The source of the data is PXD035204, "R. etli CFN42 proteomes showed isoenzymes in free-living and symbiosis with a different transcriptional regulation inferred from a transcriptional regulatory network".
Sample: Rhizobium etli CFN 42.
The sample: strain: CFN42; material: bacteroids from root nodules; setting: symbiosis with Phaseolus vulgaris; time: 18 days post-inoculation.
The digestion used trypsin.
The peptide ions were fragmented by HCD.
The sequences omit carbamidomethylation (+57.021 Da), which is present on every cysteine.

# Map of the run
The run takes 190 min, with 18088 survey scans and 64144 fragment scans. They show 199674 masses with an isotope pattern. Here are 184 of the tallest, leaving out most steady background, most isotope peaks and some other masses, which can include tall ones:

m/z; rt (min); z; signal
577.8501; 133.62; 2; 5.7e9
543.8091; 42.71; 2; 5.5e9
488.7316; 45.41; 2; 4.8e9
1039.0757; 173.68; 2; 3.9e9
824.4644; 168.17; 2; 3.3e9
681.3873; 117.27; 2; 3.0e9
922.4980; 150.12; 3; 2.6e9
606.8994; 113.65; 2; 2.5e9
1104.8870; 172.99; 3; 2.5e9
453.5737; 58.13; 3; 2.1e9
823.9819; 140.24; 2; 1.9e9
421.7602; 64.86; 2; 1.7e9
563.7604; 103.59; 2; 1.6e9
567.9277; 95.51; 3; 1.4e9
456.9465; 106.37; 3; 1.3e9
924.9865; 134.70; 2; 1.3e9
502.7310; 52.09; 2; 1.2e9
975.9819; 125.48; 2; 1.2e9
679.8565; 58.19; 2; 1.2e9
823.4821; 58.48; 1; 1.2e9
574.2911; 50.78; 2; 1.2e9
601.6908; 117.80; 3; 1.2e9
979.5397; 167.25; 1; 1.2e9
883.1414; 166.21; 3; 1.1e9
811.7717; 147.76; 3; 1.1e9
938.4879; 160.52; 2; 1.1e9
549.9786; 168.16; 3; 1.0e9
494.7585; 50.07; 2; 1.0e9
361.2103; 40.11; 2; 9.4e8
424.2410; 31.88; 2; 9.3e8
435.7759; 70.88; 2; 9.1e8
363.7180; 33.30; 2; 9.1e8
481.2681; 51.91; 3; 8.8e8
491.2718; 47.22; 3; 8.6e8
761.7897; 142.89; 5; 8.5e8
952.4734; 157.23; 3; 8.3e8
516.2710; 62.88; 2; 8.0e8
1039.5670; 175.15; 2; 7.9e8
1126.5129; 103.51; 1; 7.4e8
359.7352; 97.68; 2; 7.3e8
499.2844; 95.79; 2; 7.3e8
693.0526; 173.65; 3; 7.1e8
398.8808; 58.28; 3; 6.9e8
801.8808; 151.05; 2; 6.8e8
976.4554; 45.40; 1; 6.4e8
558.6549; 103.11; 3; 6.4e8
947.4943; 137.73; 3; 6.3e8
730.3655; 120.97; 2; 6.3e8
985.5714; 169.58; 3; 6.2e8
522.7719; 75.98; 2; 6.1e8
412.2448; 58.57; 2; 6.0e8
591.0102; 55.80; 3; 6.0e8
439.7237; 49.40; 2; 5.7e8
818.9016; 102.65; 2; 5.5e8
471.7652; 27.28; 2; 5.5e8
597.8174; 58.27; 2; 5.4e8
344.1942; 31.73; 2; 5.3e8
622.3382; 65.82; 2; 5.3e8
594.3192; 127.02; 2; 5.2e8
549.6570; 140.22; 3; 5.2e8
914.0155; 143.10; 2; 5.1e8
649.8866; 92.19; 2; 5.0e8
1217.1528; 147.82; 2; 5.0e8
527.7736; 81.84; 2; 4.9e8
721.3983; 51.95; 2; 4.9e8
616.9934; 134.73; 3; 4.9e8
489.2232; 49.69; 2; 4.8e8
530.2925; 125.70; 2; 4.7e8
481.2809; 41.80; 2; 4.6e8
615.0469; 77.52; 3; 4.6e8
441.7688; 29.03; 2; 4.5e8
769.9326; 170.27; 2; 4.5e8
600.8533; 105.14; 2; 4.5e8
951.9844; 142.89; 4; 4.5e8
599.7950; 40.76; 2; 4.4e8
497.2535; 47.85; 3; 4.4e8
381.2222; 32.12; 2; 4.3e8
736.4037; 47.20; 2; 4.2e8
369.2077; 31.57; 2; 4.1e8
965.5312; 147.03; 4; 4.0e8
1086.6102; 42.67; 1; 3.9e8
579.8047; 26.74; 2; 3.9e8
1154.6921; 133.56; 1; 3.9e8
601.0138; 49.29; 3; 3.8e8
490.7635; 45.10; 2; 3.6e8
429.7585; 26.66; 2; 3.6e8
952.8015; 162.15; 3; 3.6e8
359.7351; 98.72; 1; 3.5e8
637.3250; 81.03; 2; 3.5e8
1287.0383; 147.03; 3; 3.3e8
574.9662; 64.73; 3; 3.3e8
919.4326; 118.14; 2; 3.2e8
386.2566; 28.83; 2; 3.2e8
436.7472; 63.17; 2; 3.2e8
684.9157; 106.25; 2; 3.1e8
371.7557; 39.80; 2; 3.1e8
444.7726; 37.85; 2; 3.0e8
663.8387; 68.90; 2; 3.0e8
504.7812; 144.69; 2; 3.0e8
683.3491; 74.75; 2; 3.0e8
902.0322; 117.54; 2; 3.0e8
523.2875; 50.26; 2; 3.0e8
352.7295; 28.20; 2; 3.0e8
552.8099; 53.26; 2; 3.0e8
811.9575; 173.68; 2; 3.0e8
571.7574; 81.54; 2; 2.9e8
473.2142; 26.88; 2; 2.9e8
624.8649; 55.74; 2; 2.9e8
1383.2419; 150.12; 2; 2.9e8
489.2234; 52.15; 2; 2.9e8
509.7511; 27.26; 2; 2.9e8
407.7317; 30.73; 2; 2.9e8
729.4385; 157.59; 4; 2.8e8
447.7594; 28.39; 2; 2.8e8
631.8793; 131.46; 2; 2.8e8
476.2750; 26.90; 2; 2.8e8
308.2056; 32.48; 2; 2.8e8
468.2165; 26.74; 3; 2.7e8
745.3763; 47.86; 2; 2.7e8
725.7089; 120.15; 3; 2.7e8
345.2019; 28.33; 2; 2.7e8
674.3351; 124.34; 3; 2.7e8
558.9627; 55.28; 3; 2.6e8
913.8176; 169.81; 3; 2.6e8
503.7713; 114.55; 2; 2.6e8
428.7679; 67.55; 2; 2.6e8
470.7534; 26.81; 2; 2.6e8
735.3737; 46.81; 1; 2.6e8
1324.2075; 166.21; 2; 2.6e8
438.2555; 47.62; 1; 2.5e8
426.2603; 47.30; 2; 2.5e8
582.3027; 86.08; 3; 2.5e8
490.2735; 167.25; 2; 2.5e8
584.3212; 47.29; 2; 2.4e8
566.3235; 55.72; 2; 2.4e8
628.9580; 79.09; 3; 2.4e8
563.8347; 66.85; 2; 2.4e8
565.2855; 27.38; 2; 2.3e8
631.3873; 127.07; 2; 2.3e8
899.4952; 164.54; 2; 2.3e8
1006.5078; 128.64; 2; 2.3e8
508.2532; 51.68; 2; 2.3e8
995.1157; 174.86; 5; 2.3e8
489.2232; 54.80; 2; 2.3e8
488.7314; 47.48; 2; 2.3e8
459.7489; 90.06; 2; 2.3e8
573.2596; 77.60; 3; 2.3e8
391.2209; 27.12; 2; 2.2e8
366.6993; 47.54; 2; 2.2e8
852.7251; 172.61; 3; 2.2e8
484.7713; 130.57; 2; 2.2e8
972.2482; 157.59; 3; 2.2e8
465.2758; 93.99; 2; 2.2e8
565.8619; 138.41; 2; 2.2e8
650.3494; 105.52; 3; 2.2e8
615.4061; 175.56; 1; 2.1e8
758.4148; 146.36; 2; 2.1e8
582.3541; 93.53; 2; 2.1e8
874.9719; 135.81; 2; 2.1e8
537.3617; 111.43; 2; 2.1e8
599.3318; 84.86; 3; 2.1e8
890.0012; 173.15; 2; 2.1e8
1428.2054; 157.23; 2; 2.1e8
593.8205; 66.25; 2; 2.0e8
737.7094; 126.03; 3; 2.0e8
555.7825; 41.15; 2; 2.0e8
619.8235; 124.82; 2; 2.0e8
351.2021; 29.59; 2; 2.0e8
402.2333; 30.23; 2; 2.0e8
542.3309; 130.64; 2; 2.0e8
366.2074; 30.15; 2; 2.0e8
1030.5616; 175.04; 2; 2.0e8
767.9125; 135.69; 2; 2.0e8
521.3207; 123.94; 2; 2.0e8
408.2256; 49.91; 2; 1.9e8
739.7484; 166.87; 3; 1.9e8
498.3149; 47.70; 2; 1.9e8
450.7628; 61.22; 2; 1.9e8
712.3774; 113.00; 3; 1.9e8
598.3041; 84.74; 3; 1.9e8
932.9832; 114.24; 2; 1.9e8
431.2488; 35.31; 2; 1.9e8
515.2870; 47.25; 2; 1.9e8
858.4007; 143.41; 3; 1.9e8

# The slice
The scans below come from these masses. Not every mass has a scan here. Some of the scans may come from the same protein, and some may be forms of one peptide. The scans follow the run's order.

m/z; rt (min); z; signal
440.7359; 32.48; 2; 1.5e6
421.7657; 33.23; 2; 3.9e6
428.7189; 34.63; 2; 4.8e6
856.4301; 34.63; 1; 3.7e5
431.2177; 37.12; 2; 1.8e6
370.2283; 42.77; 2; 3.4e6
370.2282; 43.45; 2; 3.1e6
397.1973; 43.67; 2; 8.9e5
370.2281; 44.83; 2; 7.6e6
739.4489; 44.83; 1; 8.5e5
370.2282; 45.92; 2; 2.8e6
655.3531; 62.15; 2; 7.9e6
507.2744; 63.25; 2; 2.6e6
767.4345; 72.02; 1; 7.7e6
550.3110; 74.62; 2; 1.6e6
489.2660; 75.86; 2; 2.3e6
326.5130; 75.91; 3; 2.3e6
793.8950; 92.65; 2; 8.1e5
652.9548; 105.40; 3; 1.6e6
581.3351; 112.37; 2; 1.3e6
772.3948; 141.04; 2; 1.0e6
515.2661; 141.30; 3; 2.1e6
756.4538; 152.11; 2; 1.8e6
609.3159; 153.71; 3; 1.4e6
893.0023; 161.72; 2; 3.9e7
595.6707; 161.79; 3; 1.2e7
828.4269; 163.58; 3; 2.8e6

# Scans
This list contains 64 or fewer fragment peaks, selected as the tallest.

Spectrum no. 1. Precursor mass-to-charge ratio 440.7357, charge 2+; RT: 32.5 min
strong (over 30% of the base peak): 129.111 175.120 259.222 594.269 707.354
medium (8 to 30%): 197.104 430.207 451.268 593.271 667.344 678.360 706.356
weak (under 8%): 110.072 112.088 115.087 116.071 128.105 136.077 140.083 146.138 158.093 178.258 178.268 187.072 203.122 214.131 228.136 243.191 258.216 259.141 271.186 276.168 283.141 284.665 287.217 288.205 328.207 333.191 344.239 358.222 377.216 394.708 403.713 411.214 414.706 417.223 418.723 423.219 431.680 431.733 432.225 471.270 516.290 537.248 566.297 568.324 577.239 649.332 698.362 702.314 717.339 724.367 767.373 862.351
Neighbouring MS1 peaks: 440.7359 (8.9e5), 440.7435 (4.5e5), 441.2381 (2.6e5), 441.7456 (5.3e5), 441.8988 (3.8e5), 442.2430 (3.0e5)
Peptide: GRTDYLR [0.99]
Fragment annotation: 112.088 imm. R-NH3; 136.077 imm. Y; 158.093 y_1-NH3; 175.120 y_1; 197.104 b_2-NH3; 214.131 b_2; 288.205 y_2; 403.713 y_6-NH3++; 430.207 b_4; 431.733 prec-H2O++; 432.225 prec-NH3++; 451.268 y_3; 566.297 y_4; 593.271 b_5; 649.332 y_5-H2O; 667.344 y_5; 678.360 a_6; 706.356 b_6

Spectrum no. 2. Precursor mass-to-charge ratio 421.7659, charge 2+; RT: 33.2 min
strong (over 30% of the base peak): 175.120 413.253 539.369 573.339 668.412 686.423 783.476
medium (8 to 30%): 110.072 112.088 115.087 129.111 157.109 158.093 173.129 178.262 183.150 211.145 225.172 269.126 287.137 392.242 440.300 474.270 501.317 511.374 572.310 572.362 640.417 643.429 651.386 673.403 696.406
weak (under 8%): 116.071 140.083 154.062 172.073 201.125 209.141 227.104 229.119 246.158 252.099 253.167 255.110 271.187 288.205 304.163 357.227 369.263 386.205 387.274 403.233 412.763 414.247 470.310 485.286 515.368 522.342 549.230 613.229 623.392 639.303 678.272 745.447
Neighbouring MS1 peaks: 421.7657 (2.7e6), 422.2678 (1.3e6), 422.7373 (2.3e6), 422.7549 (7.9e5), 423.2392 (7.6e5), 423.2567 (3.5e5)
Peptide: RIVAVER [0.99]
Fragment annotation: 112.088 imm. R-NH3; 157.109 y_1-H2O; 158.093 y_1-NH3; 175.120 y_1; 201.125 int(VE-CO); 229.119 int(VE); 253.167 b_2-NH3; 287.137 y_2-NH3; 304.163 y_2; 369.263 b_3; 386.205 y_3-NH3; 403.233 y_3; 412.763 prec-H2O++; 413.253 prec-NH3++; 440.300 b_4; 474.270 y_4; 511.374 a_5; 522.342 b_5-NH3; 539.369 b_5; 573.339 y_5; 640.417 a_6; 651.386 b_6-NH3; 668.412 b_6; 686.423 y_6

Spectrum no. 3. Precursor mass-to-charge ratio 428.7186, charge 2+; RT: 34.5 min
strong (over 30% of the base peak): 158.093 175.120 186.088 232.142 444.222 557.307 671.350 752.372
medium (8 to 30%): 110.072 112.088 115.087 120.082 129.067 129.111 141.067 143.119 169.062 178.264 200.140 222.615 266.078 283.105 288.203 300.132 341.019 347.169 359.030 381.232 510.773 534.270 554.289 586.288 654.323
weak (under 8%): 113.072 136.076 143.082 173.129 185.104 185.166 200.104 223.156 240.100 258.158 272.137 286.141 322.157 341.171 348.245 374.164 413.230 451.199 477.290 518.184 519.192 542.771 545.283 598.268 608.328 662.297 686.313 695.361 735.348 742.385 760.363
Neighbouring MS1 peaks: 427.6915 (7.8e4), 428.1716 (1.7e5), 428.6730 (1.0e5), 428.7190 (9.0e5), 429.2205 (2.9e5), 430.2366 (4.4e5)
Peptide: NANLPDGR [0.99]
Fragment annotation: 112.088 imm. R-NH3; 158.093 a_2; 169.062 b_2-NH3; 175.120 y_1; 186.088 b_2; 222.615 y_4++; 232.142 y_2; 272.137 a_3; 283.105 b_3-NH3; 300.132 b_3; 347.169 y_3; 444.222 y_4; 557.307 y_5; 654.323 y_6-NH3; 671.350 y_6; 742.385 y_7

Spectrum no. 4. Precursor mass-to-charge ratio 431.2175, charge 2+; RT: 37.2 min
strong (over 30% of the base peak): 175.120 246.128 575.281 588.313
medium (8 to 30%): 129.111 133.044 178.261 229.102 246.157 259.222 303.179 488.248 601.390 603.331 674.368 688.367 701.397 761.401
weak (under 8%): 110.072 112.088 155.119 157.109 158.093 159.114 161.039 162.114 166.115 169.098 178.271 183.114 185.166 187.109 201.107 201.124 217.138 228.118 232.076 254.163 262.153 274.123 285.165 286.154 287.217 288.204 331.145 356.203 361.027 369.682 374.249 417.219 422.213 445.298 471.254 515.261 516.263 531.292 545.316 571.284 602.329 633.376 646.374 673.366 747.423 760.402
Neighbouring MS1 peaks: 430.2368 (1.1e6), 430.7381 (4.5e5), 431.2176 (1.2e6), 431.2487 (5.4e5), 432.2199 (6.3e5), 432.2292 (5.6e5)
Peptide: CLGVEQR [0.99]
Fragment annotation: 112.088 imm. R-NH3; 133.044 a_1; 157.109 y_1-H2O; 158.093 y_1-NH3; 175.120 y_1; 246.128 a_2; 274.123 b_2; 286.154 y_2-NH3; 303.179 y_2; 331.145 b_3; 422.213 prec-H2O++; 531.292 y_4; 571.284 y_5-NH3; 588.313 y_5; 701.397 y_6

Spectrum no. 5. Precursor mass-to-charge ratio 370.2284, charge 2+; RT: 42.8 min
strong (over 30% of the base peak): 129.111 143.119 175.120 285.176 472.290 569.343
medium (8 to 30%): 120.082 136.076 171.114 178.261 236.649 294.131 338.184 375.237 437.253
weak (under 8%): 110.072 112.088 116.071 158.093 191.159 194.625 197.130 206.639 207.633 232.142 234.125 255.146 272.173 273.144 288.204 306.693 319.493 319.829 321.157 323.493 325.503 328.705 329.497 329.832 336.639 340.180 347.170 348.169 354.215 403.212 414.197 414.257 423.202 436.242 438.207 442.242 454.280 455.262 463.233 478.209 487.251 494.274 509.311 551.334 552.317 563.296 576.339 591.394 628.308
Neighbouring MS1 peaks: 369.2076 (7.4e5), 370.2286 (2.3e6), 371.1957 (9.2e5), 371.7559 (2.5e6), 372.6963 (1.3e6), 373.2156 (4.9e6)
Peptide: AVPPSIR [0.85]; or none of these [0.15]
Fragment annotation: 112.088 imm. R-NH3; 143.119 a_2; 158.093 y_1-NH3; 171.114 b_2; 175.120 y_1; 197.130 int(VP); 236.649 y_4++; 285.176 y_5++; 288.204 y_2; 375.237 y_3; 454.280 y_4-H2O; 455.262 y_4-NH3; 472.290 y_4; 551.334 y_5-H2O; 552.317 y_5-NH3; 569.343 y_5

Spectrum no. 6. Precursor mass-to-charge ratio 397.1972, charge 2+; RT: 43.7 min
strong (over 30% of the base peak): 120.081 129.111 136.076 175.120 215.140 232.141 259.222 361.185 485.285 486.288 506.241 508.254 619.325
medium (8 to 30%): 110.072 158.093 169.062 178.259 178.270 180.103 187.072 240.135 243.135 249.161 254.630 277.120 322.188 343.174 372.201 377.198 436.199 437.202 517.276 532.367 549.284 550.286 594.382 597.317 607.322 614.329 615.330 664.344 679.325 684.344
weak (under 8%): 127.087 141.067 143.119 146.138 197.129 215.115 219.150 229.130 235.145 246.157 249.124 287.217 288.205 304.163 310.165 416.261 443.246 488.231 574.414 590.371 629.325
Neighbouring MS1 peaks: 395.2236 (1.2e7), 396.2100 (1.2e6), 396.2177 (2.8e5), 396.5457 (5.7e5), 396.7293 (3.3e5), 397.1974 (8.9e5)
Peptide: EGVFEGR [0.95]
Fragment annotation: 120.081 imm. F; 158.093 y_1-NH3; 169.062 b_2-H2O; 175.120 y_1; 187.072 b_2; 215.115 y_2-NH3; 232.141 y_2; 254.630 y_4++; 304.163 y_5++; 343.174 y_3-H2O; 361.185 y_3; 508.254 y_4; 607.322 y_5; 664.344 y_6

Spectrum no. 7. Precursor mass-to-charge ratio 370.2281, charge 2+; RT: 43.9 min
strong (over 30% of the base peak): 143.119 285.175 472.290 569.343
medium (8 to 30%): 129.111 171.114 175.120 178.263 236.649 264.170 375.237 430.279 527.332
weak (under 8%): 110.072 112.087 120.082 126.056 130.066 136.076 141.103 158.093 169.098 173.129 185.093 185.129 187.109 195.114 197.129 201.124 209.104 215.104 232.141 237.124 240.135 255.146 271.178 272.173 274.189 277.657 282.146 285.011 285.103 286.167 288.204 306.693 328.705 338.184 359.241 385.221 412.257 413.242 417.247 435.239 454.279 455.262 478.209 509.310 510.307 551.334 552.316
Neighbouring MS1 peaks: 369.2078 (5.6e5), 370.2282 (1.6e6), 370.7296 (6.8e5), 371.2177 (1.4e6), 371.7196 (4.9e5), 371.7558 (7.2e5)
The same precursor as scan 5. The peaks in common include scan 5's b_2, y_1, y_2, y_3, y_4, y_4++, y_5 and y_5++.
Peptide: AVPPSIR [0.85]; or none of these [0.15]
Fragment annotation: 112.087 imm. R-NH3; 143.119 a_2; 158.093 y_1-NH3; 171.114 b_2; 173.129 int(SI-CO); 175.120 y_1; 185.093 int(PS); 195.114 int(PP); 197.129 int(VP); 201.124 int(SI); 236.649 y_4++; 271.178 y_2-NH3; 282.146 int(PPS); 285.175 y_5++; 288.204 y_2; 375.237 y_3; 454.279 y_4-H2O; 455.262 y_4-NH3; 472.290 y_4; 551.334 y_5-H2O; 552.316 y_5-NH3; 569.343 y_5

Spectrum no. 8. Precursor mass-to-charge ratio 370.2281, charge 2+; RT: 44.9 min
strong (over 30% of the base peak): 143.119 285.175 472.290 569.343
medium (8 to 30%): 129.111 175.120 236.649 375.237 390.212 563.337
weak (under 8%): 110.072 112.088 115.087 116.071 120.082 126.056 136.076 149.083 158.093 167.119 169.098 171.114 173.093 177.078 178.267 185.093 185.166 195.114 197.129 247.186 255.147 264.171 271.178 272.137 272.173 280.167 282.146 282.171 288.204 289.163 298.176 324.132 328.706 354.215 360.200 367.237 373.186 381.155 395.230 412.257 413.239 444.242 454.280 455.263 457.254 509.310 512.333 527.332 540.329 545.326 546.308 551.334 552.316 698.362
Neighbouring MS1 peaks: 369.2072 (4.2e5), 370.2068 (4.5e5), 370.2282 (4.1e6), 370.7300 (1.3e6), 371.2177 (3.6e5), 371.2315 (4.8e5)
Same precursor as scan 7. Shared peaks include scan 7's b_2, y_1, y_2, y_3, y_4, y_4++, y_5 and y_5++.
Peptide: AVPPSIR [0.85]; or none of these [0.15]
Fragment annotation: 112.088 imm. R-NH3; 143.119 a_2; 158.093 y_1-NH3; 167.119 int(PP-CO); 171.114 b_2; 175.120 y_1; 185.093 int(PS); 195.114 int(PP); 197.129 int(VP); 236.649 y_4++; 271.178 y_2-NH3; 280.167 int(PSI-H2O); 282.146 int(PPS); 285.175 y_5++; 288.204 y_2; 298.176 int(PSI); 375.237 y_3; 395.230 int(PPSI); 454.280 y_4-H2O; 455.263 y_4-NH3; 472.290 y_4; 551.334 y_5-H2O; 552.316 y_5-NH3; 569.343 y_5

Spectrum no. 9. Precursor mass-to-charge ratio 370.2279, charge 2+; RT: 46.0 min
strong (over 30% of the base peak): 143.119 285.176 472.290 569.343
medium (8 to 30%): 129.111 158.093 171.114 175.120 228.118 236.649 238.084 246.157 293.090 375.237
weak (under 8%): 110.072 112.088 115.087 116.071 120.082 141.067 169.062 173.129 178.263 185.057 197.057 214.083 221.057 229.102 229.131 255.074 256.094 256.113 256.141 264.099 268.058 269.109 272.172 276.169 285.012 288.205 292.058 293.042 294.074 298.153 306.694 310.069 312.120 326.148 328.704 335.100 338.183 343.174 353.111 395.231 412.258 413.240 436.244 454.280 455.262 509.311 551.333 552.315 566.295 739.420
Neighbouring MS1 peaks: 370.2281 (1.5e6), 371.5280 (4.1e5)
Same precursor as scan 7, but 2 min later. Recurring here: scan 7's b_2, y_1, y_2, y_3, y_4, y_4++, y_5 and y_5++.
Peptide: AVPPSIR [0.85]; or none of these [0.15]
Fragment annotation: 112.088 imm. R-NH3; 143.119 a_2; 158.093 y_1-NH3; 171.114 b_2; 175.120 y_1; 236.649 y_4++; 276.169 y_5-H2O++; 285.176 y_5++; 288.205 y_2; 375.237 y_3; 395.231 int(PPSI); 454.280 y_4-H2O; 455.262 y_4-NH3; 472.290 y_4; 551.333 y_5-H2O; 552.315 y_5-NH3; 569.343 y_5

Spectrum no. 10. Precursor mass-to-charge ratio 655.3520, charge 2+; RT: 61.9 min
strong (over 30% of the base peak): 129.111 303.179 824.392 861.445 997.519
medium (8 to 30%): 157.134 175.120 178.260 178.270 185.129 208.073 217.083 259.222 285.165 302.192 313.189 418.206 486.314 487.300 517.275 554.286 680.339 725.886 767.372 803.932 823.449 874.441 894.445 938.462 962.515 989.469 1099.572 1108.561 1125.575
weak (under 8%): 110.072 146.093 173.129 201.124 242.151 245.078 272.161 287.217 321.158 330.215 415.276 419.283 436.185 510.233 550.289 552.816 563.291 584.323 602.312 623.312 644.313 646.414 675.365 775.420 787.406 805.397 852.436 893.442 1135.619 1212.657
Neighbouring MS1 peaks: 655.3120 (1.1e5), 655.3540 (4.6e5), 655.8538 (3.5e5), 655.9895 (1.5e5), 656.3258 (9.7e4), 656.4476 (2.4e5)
Peptide: unidentified

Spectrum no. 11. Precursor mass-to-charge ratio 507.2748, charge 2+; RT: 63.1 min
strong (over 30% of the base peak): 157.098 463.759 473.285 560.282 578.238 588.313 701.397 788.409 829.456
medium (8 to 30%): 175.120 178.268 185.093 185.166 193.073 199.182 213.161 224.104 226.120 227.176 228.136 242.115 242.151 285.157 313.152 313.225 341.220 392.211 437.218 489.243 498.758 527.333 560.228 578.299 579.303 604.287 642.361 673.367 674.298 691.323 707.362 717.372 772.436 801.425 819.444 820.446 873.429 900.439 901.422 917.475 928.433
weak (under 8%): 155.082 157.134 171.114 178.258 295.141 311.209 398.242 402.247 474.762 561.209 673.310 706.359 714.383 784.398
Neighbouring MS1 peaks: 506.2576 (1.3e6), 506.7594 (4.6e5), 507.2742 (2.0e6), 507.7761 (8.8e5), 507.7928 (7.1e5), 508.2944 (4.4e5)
Peptide: SPGAIDALNR [0.99]
Fragment annotation: 155.082 int(PG); 157.098 a_2; 175.120 y_1; 185.093 b_2; 224.104 b_3-H2O; 226.120 int(PGA); 228.136 int(LN); 242.115 b_3; 242.151 int(GAI); 285.157 a_4; 295.141 b_4-H2O; 313.152 b_4; 402.247 y_3; 463.759 y_9++; 473.285 y_4; 498.758 prec-NH3++; 588.313 y_5; 701.397 y_6; 772.436 y_7; 829.456 y_8

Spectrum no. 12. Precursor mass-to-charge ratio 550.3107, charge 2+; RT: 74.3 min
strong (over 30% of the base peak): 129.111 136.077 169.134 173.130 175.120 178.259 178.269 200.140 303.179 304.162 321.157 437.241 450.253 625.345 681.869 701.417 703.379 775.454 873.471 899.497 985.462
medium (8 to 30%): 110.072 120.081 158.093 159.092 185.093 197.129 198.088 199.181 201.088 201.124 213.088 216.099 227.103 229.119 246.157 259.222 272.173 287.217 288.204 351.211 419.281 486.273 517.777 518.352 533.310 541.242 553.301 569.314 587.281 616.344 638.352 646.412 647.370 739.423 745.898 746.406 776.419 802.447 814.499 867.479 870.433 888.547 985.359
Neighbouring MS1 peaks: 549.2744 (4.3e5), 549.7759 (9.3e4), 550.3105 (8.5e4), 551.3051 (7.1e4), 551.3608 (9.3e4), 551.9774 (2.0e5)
Peptide: SIPVAQEISR [0.90]
Fragment annotation: 158.093 y_1-NH3; 173.130 a_2; 175.120 y_1; 201.124 b_2; 450.253 y_8++; 486.273 y_4-H2O; 638.352 int(PVAQEI); 703.379 y_6; 802.447 y_7; 899.497 y_8

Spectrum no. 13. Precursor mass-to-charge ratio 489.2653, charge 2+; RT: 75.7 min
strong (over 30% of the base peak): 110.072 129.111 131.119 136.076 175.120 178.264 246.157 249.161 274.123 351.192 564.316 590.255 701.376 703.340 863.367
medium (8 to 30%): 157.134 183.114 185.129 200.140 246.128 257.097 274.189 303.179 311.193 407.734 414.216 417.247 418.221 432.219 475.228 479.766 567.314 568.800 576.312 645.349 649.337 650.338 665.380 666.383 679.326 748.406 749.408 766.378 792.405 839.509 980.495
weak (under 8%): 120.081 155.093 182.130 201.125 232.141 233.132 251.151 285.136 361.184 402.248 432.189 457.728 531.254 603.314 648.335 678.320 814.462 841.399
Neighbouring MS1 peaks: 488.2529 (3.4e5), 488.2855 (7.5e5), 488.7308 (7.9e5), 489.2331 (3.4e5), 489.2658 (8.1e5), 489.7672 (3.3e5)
Peptide: YLHFLER [0.99]
Fragment annotation: 110.072 imm. H; 120.081 imm. F; 136.076 imm. Y; 175.120 y_1; 249.161 a_2; 351.192 y_5++; 407.734 y_6++; 414.216 b_3; 417.247 y_3; 564.316 y_4; 701.376 y_5; 814.462 y_6

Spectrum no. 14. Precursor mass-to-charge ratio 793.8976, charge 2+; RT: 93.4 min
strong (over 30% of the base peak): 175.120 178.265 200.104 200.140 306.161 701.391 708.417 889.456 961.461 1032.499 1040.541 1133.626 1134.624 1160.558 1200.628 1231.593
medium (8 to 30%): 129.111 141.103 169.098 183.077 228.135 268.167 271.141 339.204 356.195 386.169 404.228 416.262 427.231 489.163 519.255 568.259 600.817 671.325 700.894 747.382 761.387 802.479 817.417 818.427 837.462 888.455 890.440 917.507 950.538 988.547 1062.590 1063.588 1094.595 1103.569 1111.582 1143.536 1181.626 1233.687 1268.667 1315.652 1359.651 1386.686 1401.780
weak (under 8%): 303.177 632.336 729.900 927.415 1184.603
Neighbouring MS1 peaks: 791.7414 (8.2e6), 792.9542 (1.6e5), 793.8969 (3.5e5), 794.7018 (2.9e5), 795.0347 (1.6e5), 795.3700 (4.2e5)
Peptide: NLQAQAAEEIDATGR [0.99]
Fragment annotation: 175.120 y_1; 200.140 a_2; 228.135 b_2; 271.141 int(AQA); 356.195 b_3; 404.228 y_4; 427.231 b_4; 519.255 y_5; 632.336 y_6; 671.325 y_13-H2O++; 761.387 y_7; 961.461 y_9; 1032.499 y_10; 1143.536 y_11-NH3; 1160.558 y_11; 1231.593 y_12; 1359.651 y_13
Likely also present: YGIACSSGSACSSGSLEPSHVLR, charge 3, m/z 794.70; its peaks: 708.417 y_6; 837.462 y_7; 1094.595 y_10; 1181.626 y_11; 1268.667 y_12

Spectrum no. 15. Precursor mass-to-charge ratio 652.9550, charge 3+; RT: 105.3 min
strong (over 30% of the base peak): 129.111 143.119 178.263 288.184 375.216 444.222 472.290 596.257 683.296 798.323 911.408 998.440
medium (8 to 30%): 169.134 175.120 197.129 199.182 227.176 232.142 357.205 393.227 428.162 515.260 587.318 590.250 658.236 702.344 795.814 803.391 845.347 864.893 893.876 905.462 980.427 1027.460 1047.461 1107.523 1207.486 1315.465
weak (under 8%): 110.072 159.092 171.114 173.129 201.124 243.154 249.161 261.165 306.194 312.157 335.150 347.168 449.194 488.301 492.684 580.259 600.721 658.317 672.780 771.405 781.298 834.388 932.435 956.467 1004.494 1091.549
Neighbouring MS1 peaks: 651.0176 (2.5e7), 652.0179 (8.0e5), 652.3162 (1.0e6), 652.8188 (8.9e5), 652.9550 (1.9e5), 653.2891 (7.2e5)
Peptide: GLPVDMHCDETDDPLSR [0.99]
Fragment annotation: 110.072 imm. H; 143.119 a_2; 171.114 b_2; 175.120 y_1; 312.157 int(PVD); 472.290 y_4; 580.259 int(PVDMH); 587.318 y_5; 672.780 y_11++; 702.344 y_6; 795.814 y_13++; 803.391 y_7; 845.347 y_14++; 893.876 y_15++; 932.435 y_8; 1047.461 y_9; 1207.486 y_10

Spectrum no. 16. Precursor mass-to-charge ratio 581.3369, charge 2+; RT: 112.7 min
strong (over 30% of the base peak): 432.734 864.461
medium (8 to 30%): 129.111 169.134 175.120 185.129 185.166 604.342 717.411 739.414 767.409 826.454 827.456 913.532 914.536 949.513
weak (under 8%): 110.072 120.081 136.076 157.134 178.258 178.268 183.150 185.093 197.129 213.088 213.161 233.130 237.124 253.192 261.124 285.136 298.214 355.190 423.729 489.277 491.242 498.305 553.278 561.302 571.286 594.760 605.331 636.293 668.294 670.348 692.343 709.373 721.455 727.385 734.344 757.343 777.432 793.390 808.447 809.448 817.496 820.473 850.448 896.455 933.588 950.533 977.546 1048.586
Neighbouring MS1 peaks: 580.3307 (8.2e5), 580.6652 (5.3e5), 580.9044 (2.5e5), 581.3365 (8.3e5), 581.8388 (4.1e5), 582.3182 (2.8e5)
Peptide: IAIPYGTLSAR [0.99]
Fragment annotation: 136.076 imm. Y; 157.134 a_2; 175.120 y_1; 185.129 b_2; 233.130 int(PY-CO); 261.124 int(PY); 298.214 b_3; 423.729 y_8-H2O++; 432.734 y_8++; 489.277 y_9++; 604.342 y_6; 767.409 y_7; 864.461 y_8; 977.546 y_9; 1048.586 y_10

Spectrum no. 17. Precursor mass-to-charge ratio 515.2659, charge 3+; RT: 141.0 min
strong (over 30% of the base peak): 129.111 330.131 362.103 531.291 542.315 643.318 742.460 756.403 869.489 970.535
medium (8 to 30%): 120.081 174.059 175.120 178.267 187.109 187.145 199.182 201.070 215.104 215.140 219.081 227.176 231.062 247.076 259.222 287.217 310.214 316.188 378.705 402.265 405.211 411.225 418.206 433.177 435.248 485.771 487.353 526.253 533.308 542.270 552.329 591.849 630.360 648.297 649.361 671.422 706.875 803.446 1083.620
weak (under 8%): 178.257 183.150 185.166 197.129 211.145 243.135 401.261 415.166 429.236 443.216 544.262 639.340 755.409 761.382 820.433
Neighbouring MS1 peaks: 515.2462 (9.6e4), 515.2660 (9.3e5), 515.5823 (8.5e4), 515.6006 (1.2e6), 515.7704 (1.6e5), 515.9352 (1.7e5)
Peptide: MDDVLTILTHTER [0.99]
Fragment annotation: 175.120 y_1; 187.109 int(DV-CO); 187.145 int(LT-CO); 197.129 int(LT-H2O); 199.182 int(IL-CO); 215.104 int(DV); 215.140 int(LT); 219.081 a_2; 227.176 int(IL); 231.062 int(DD); 247.076 b_2; 330.131 int(DDV); 362.103 b_3; 378.705 y_6++; 405.211 y_3; 429.236 int(DVLT); 435.248 y_7++; 443.216 int(DDVL); 485.771 y_8++; 533.308 y_9-H2O++; 542.270 y_4; 542.315 y_9++; 591.849 y_10++; 643.318 y_5; 649.361 y_11++; 706.875 y_12++; 756.403 y_6; 869.489 y_7; 970.535 y_8; 1083.620 y_9

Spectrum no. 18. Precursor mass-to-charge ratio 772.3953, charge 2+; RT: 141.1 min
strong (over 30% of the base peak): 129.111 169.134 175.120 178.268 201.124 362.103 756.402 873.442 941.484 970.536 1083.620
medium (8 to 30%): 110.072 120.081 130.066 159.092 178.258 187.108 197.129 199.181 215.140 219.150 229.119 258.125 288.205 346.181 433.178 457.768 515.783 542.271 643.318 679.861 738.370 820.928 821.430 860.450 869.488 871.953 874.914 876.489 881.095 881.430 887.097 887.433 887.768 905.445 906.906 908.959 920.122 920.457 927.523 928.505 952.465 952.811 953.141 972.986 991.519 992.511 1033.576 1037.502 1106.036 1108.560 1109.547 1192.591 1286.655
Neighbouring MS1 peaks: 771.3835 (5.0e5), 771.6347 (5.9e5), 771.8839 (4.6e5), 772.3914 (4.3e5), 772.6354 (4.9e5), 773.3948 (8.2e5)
The same neutral mass as scan 17, at another charge and at about the same time. The peaks in common include scan 17's b_3, y_1, y_4, y_5, y_6, y_7, y_8 and y_9.
Peptide: MDDVLTILTHTER [0.99]
Fragment annotation: 110.072 imm. H; 175.120 y_1; 362.103 b_3; 542.271 y_4; 643.318 y_5; 756.402 y_6; 869.488 y_7; 970.536 y_8; 1083.620 y_9

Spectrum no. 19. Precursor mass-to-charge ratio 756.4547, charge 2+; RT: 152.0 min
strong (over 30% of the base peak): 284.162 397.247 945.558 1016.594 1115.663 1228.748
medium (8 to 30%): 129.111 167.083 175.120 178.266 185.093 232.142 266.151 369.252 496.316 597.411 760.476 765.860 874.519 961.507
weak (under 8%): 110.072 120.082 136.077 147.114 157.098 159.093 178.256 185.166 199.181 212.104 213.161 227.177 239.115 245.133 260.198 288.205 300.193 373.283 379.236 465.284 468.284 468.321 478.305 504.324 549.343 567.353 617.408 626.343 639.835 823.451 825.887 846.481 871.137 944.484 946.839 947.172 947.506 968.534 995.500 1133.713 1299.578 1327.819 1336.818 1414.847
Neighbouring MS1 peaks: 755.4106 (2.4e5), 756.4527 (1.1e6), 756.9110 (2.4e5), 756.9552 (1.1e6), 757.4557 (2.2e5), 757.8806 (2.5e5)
Peptide: PSVLVAANYPVLLR [0.99]
Fragment annotation: 136.077 imm. Y; 157.098 a_2; 167.083 b_2-H2O; 175.120 y_1; 185.093 b_2; 185.166 int(VL-CO); 199.181 int(LL-CO); 213.161 int(VL); 227.177 int(LL); 266.151 b_3-H2O; 284.162 b_3; 288.205 y_2; 300.193 int(SVL); 369.252 a_4; 379.236 b_4-H2O; 397.247 b_4; 468.321 a_5; 478.305 b_5-H2O; 496.316 b_5; 549.343 b_6-H2O; 567.353 b_6; 597.411 y_5; 760.476 y_6; 874.519 y_7; 945.558 y_8; 1016.594 y_9; 1115.663 y_10; 1228.748 y_11; 1327.819 y_12; 1414.847 y_13

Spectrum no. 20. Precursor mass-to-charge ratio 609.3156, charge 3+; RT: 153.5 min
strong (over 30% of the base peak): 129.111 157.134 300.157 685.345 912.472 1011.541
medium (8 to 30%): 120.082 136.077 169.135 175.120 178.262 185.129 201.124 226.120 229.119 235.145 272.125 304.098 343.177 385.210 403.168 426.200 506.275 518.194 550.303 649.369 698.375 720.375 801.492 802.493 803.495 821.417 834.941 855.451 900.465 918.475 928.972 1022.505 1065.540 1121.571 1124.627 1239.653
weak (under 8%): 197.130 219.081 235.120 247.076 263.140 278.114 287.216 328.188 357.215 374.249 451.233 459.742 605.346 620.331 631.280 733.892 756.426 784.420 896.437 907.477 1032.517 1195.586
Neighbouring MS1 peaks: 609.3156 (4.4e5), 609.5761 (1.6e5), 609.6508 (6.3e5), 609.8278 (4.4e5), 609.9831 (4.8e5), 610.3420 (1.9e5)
Peptide: ALDMGVDIVGGIPHFER [0.99]
Fragment annotation: 120.082 imm. F; 157.134 a_2; 175.120 y_1; 185.129 b_2; 201.124 int(LD-CO); 219.081 int(DM-CO); 226.120 y_3++; 229.119 int(LD); 235.120 int(PH); 247.076 int(DM); 272.125 int(GVD); 300.157 b_3; 304.098 int(DMG); 328.188 int(VDI); 343.177 y_5++; 385.210 int(GVDI); 403.168 int(DMGV); 451.233 y_3; 506.275 y_9++; 620.331 y_11++; 685.345 y_5; 698.375 y_13++; 821.417 y_15++; 855.451 y_7; 912.472 y_8; 1011.541 y_9; 1124.627 y_10; 1239.653 y_11

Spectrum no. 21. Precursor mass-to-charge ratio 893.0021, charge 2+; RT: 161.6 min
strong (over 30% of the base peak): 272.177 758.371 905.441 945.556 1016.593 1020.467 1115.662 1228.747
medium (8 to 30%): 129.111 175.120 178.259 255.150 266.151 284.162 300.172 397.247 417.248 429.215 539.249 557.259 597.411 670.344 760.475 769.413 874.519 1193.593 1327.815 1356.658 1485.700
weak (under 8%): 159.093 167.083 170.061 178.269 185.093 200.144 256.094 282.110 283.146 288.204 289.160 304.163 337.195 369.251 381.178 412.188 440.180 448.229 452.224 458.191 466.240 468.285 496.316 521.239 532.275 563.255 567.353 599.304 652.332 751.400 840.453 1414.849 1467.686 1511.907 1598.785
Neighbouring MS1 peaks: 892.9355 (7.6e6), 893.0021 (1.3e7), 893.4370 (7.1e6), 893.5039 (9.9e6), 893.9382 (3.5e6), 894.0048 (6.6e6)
Relative to scan 19, this peptide measures about 273.09 Da heavier. Shared peaks include that scan's y_6, y_7, y_8, y_9, y_10, y_11, y_12 and y_13. Moved by the same mass: scan 19's b_2 to 458.191 (b_5 here), b_3 to 557.259 (b_6 here), b_4 to 670.344 (b_7 here), b_5 to 769.413 (b_8 here), b_6 to 840.453 (b_9 here).
Peptide: ASDPSVLVAANYPVLLR [0.99]
Fragment annotation: 167.083 int(PS-H2O); 175.120 y_1; 185.093 int(PS); 256.094 b_3-H2O; 266.151 int(PSV-H2O); 284.162 int(PSV); 288.204 y_2; 397.247 int(PSVL); 440.180 b_5-H2O; 458.191 b_5; 496.316 int(PSVLV); 539.249 b_6-H2O; 557.259 b_6; 567.353 int(PSVLVA); 597.411 y_5; 652.332 b_7-H2O; 670.344 b_7; 751.400 b_8-H2O; 760.475 y_6; 769.413 b_8; 840.453 b_9; 874.519 y_7; 945.556 y_8; 1016.593 y_9; 1115.662 y_10; 1228.747 y_11; 1327.815 y_12; 1414.849 y_13; 1511.907 y_14

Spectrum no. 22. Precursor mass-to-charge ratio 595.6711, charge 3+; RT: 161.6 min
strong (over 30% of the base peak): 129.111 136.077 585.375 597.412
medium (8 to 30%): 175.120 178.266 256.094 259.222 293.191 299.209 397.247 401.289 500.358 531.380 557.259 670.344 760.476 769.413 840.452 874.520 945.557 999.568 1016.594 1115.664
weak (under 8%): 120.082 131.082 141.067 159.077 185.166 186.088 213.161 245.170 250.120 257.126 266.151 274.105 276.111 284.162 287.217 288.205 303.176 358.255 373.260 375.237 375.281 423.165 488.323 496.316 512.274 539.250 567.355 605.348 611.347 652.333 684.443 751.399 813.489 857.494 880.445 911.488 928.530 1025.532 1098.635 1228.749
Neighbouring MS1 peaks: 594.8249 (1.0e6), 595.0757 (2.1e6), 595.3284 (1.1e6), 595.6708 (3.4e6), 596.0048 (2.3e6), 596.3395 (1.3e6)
The same neutral mass as scan 21, at another charge and at about the same time. The peaks in common include that scan's y_2, y_5, y_6, y_7, y_8, y_9, y_10 and y_11.
Peptide: ASDPSVLVAANYPVLLR [0.99]
Fragment annotation: 131.082 a_2; 136.077 imm. Y; 141.067 b_2-H2O; 159.077 b_2; 175.120 y_1; 185.166 int(VL-CO); 186.088 int(AN); 213.161 int(VL); 256.094 b_3-H2O; 257.126 int(AAN); 266.151 int(PSV-H2O); 274.105 b_3; 284.162 int(PSV); 288.205 y_2; 299.209 y_5++; 397.247 int(PSVL); 401.289 y_3; 496.316 int(PSVLV); 500.358 y_4; 539.250 b_6-H2O; 557.259 b_6; 567.355 int(PSVLVA); 597.412 y_5; 652.333 b_7-H2O; 670.344 b_7; 751.399 b_8-H2O; 760.476 y_6; 769.413 b_8; 840.452 b_9; 874.520 y_7; 911.488 b_10; 928.530 y_8-NH3; 945.557 y_8; 999.568 y_9-NH3; 1016.594 y_9; 1025.532 b_11; 1098.635 y_10-NH3; 1115.664 y_10; 1228.749 y_11

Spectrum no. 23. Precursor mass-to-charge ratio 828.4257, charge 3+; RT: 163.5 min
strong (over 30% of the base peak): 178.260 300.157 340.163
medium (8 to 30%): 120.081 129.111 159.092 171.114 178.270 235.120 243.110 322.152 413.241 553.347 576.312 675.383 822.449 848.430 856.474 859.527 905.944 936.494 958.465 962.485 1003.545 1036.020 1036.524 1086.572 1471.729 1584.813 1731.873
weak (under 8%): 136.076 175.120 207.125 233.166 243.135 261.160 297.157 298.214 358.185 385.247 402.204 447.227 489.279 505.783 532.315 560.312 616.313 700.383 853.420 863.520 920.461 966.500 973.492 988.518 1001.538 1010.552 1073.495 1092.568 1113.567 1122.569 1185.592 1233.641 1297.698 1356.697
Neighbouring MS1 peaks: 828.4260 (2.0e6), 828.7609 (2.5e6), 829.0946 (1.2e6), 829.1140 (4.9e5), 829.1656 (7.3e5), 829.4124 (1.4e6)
Peptide: IGELFLDGRPAQIDGGLDYIPHS [0.99]
Fragment annotation: 120.081 imm. F; 136.076 imm. Y; 171.114 b_2; 207.125 int(PH-CO); 233.166 int(LF-CO); 235.120 int(PH); 243.110 y_2; 243.135 int(EL); 261.160 int(LF); 297.157 int(PAQ); 300.157 b_3; 322.152 y_3-H2O; 340.163 y_3; 385.247 a_4; 413.241 b_4; 447.227 int(GELF); 532.315 a_5; 560.312 b_5; 576.312 b_11-H2O++; 616.313 y_5; 848.430 y_16++; 905.944 y_17++; 958.465 y_9; 962.485 y_18++; 1001.538 b_9; 1036.020 y_19++; 1036.524 y_19++ isotope; 1073.495 y_10; 1092.568 y_20++; 1185.592 y_22++; 1297.698 b_12
Likely also present: GTSTGNRIWLFQFNGSPAQQWNFVSLSNR, charge 4, m/z 828.92; its peaks: 175.120 y_1; 489.279 y_4; 675.383 y_6; 822.449 y_7; 936.494 y_8; 973.492 b_9; 1086.572 b_10; 1122.569 y_9; 1233.641 b_11

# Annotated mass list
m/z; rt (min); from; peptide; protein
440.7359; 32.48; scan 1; GRTDYLR; Probable 4-hydroxybenzoyl-CoA thioesterase protein (Q2K4L3)
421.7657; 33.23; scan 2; RIVAVER; codAb
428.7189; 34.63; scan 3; NANLPDGR; codAb
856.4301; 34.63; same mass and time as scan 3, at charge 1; NANLPDGR; codAb
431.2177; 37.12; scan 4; CLGVEQR; Probable 4-hydroxybenzoyl-CoA thioesterase protein (Q2K4L3)
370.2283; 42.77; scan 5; AVPPSIR; pstA
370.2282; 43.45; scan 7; AVPPSIR; pstA
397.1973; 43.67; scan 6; EGVFEGR; Probable dihydroxy-acid dehydratase protein (Q2K4X6)
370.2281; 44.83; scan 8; AVPPSIR; pstA
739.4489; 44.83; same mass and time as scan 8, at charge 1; AVPPSIR; pstA
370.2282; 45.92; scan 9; AVPPSIR; pstA
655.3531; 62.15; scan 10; not assigned; -
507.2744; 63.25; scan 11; SPGAIDALNR; codAb
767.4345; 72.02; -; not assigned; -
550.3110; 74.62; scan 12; SIPVAQEISR; cysI
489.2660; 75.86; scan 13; YLHFLER; Probable 4-hydroxybenzoyl-CoA thioesterase protein (Q2K4L3)
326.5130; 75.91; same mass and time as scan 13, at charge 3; YLHFLER; Probable 4-hydroxybenzoyl-CoA thioesterase protein (Q2K4L3)
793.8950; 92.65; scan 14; NLQAQAAEEIDATGR; codAb
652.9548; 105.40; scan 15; GLPVDMHCDETDDPLSR; codAb
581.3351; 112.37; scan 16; IAIPYGTLSAR; cysI
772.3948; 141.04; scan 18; MDDVLTILTHTER; Probable 4-hydroxybenzoyl-CoA thioesterase protein (Q2K4L3)
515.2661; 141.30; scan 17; MDDVLTILTHTER; Probable 4-hydroxybenzoyl-CoA thioesterase protein (Q2K4L3)
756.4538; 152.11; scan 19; PSVLVAANYPVLLR; pstA
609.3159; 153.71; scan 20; ALDMGVDIVGGIPHFER; codAb
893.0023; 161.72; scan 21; ASDPSVLVAANYPVLLR; pstA
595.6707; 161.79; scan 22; ASDPSVLVAANYPVLLR; pstA
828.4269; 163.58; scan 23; IGELFLDGRPAQIDGGLDYIPHS; codAb

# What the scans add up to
- Scans 1, 4, 13, 17 and 18: 4 peptides of Probable 4-hydroxybenzoyl-CoA thioesterase protein (RHE_CH03467, Q2K4L3). These scans cover residues 39-59 and 86-98 of its 151 residues.
- Scans 2, 3, 11, 14, 15, 20 and 23: 7 peptides of Cytosine deaminase protein (codAb, Q2K233). These scans cover residues 8-15, 26-47, 158-184, 204-220 and 407-429 of its 429 residues.
- Scans 5, 7, 8, 9, 19, 21 and 22: 3 peptides of Phosphate transport system permease protein PstA (pstA, Q2KCV6). These scans cover residues 87-103 and 319-325 of its 440 residues.
- Scans 12 and 16: 2 peptides of Sulfite reductase (NADPH) protein (cysI, Q2K8U0). These scans cover residues 56-66 and 428-437 of its 556 residues.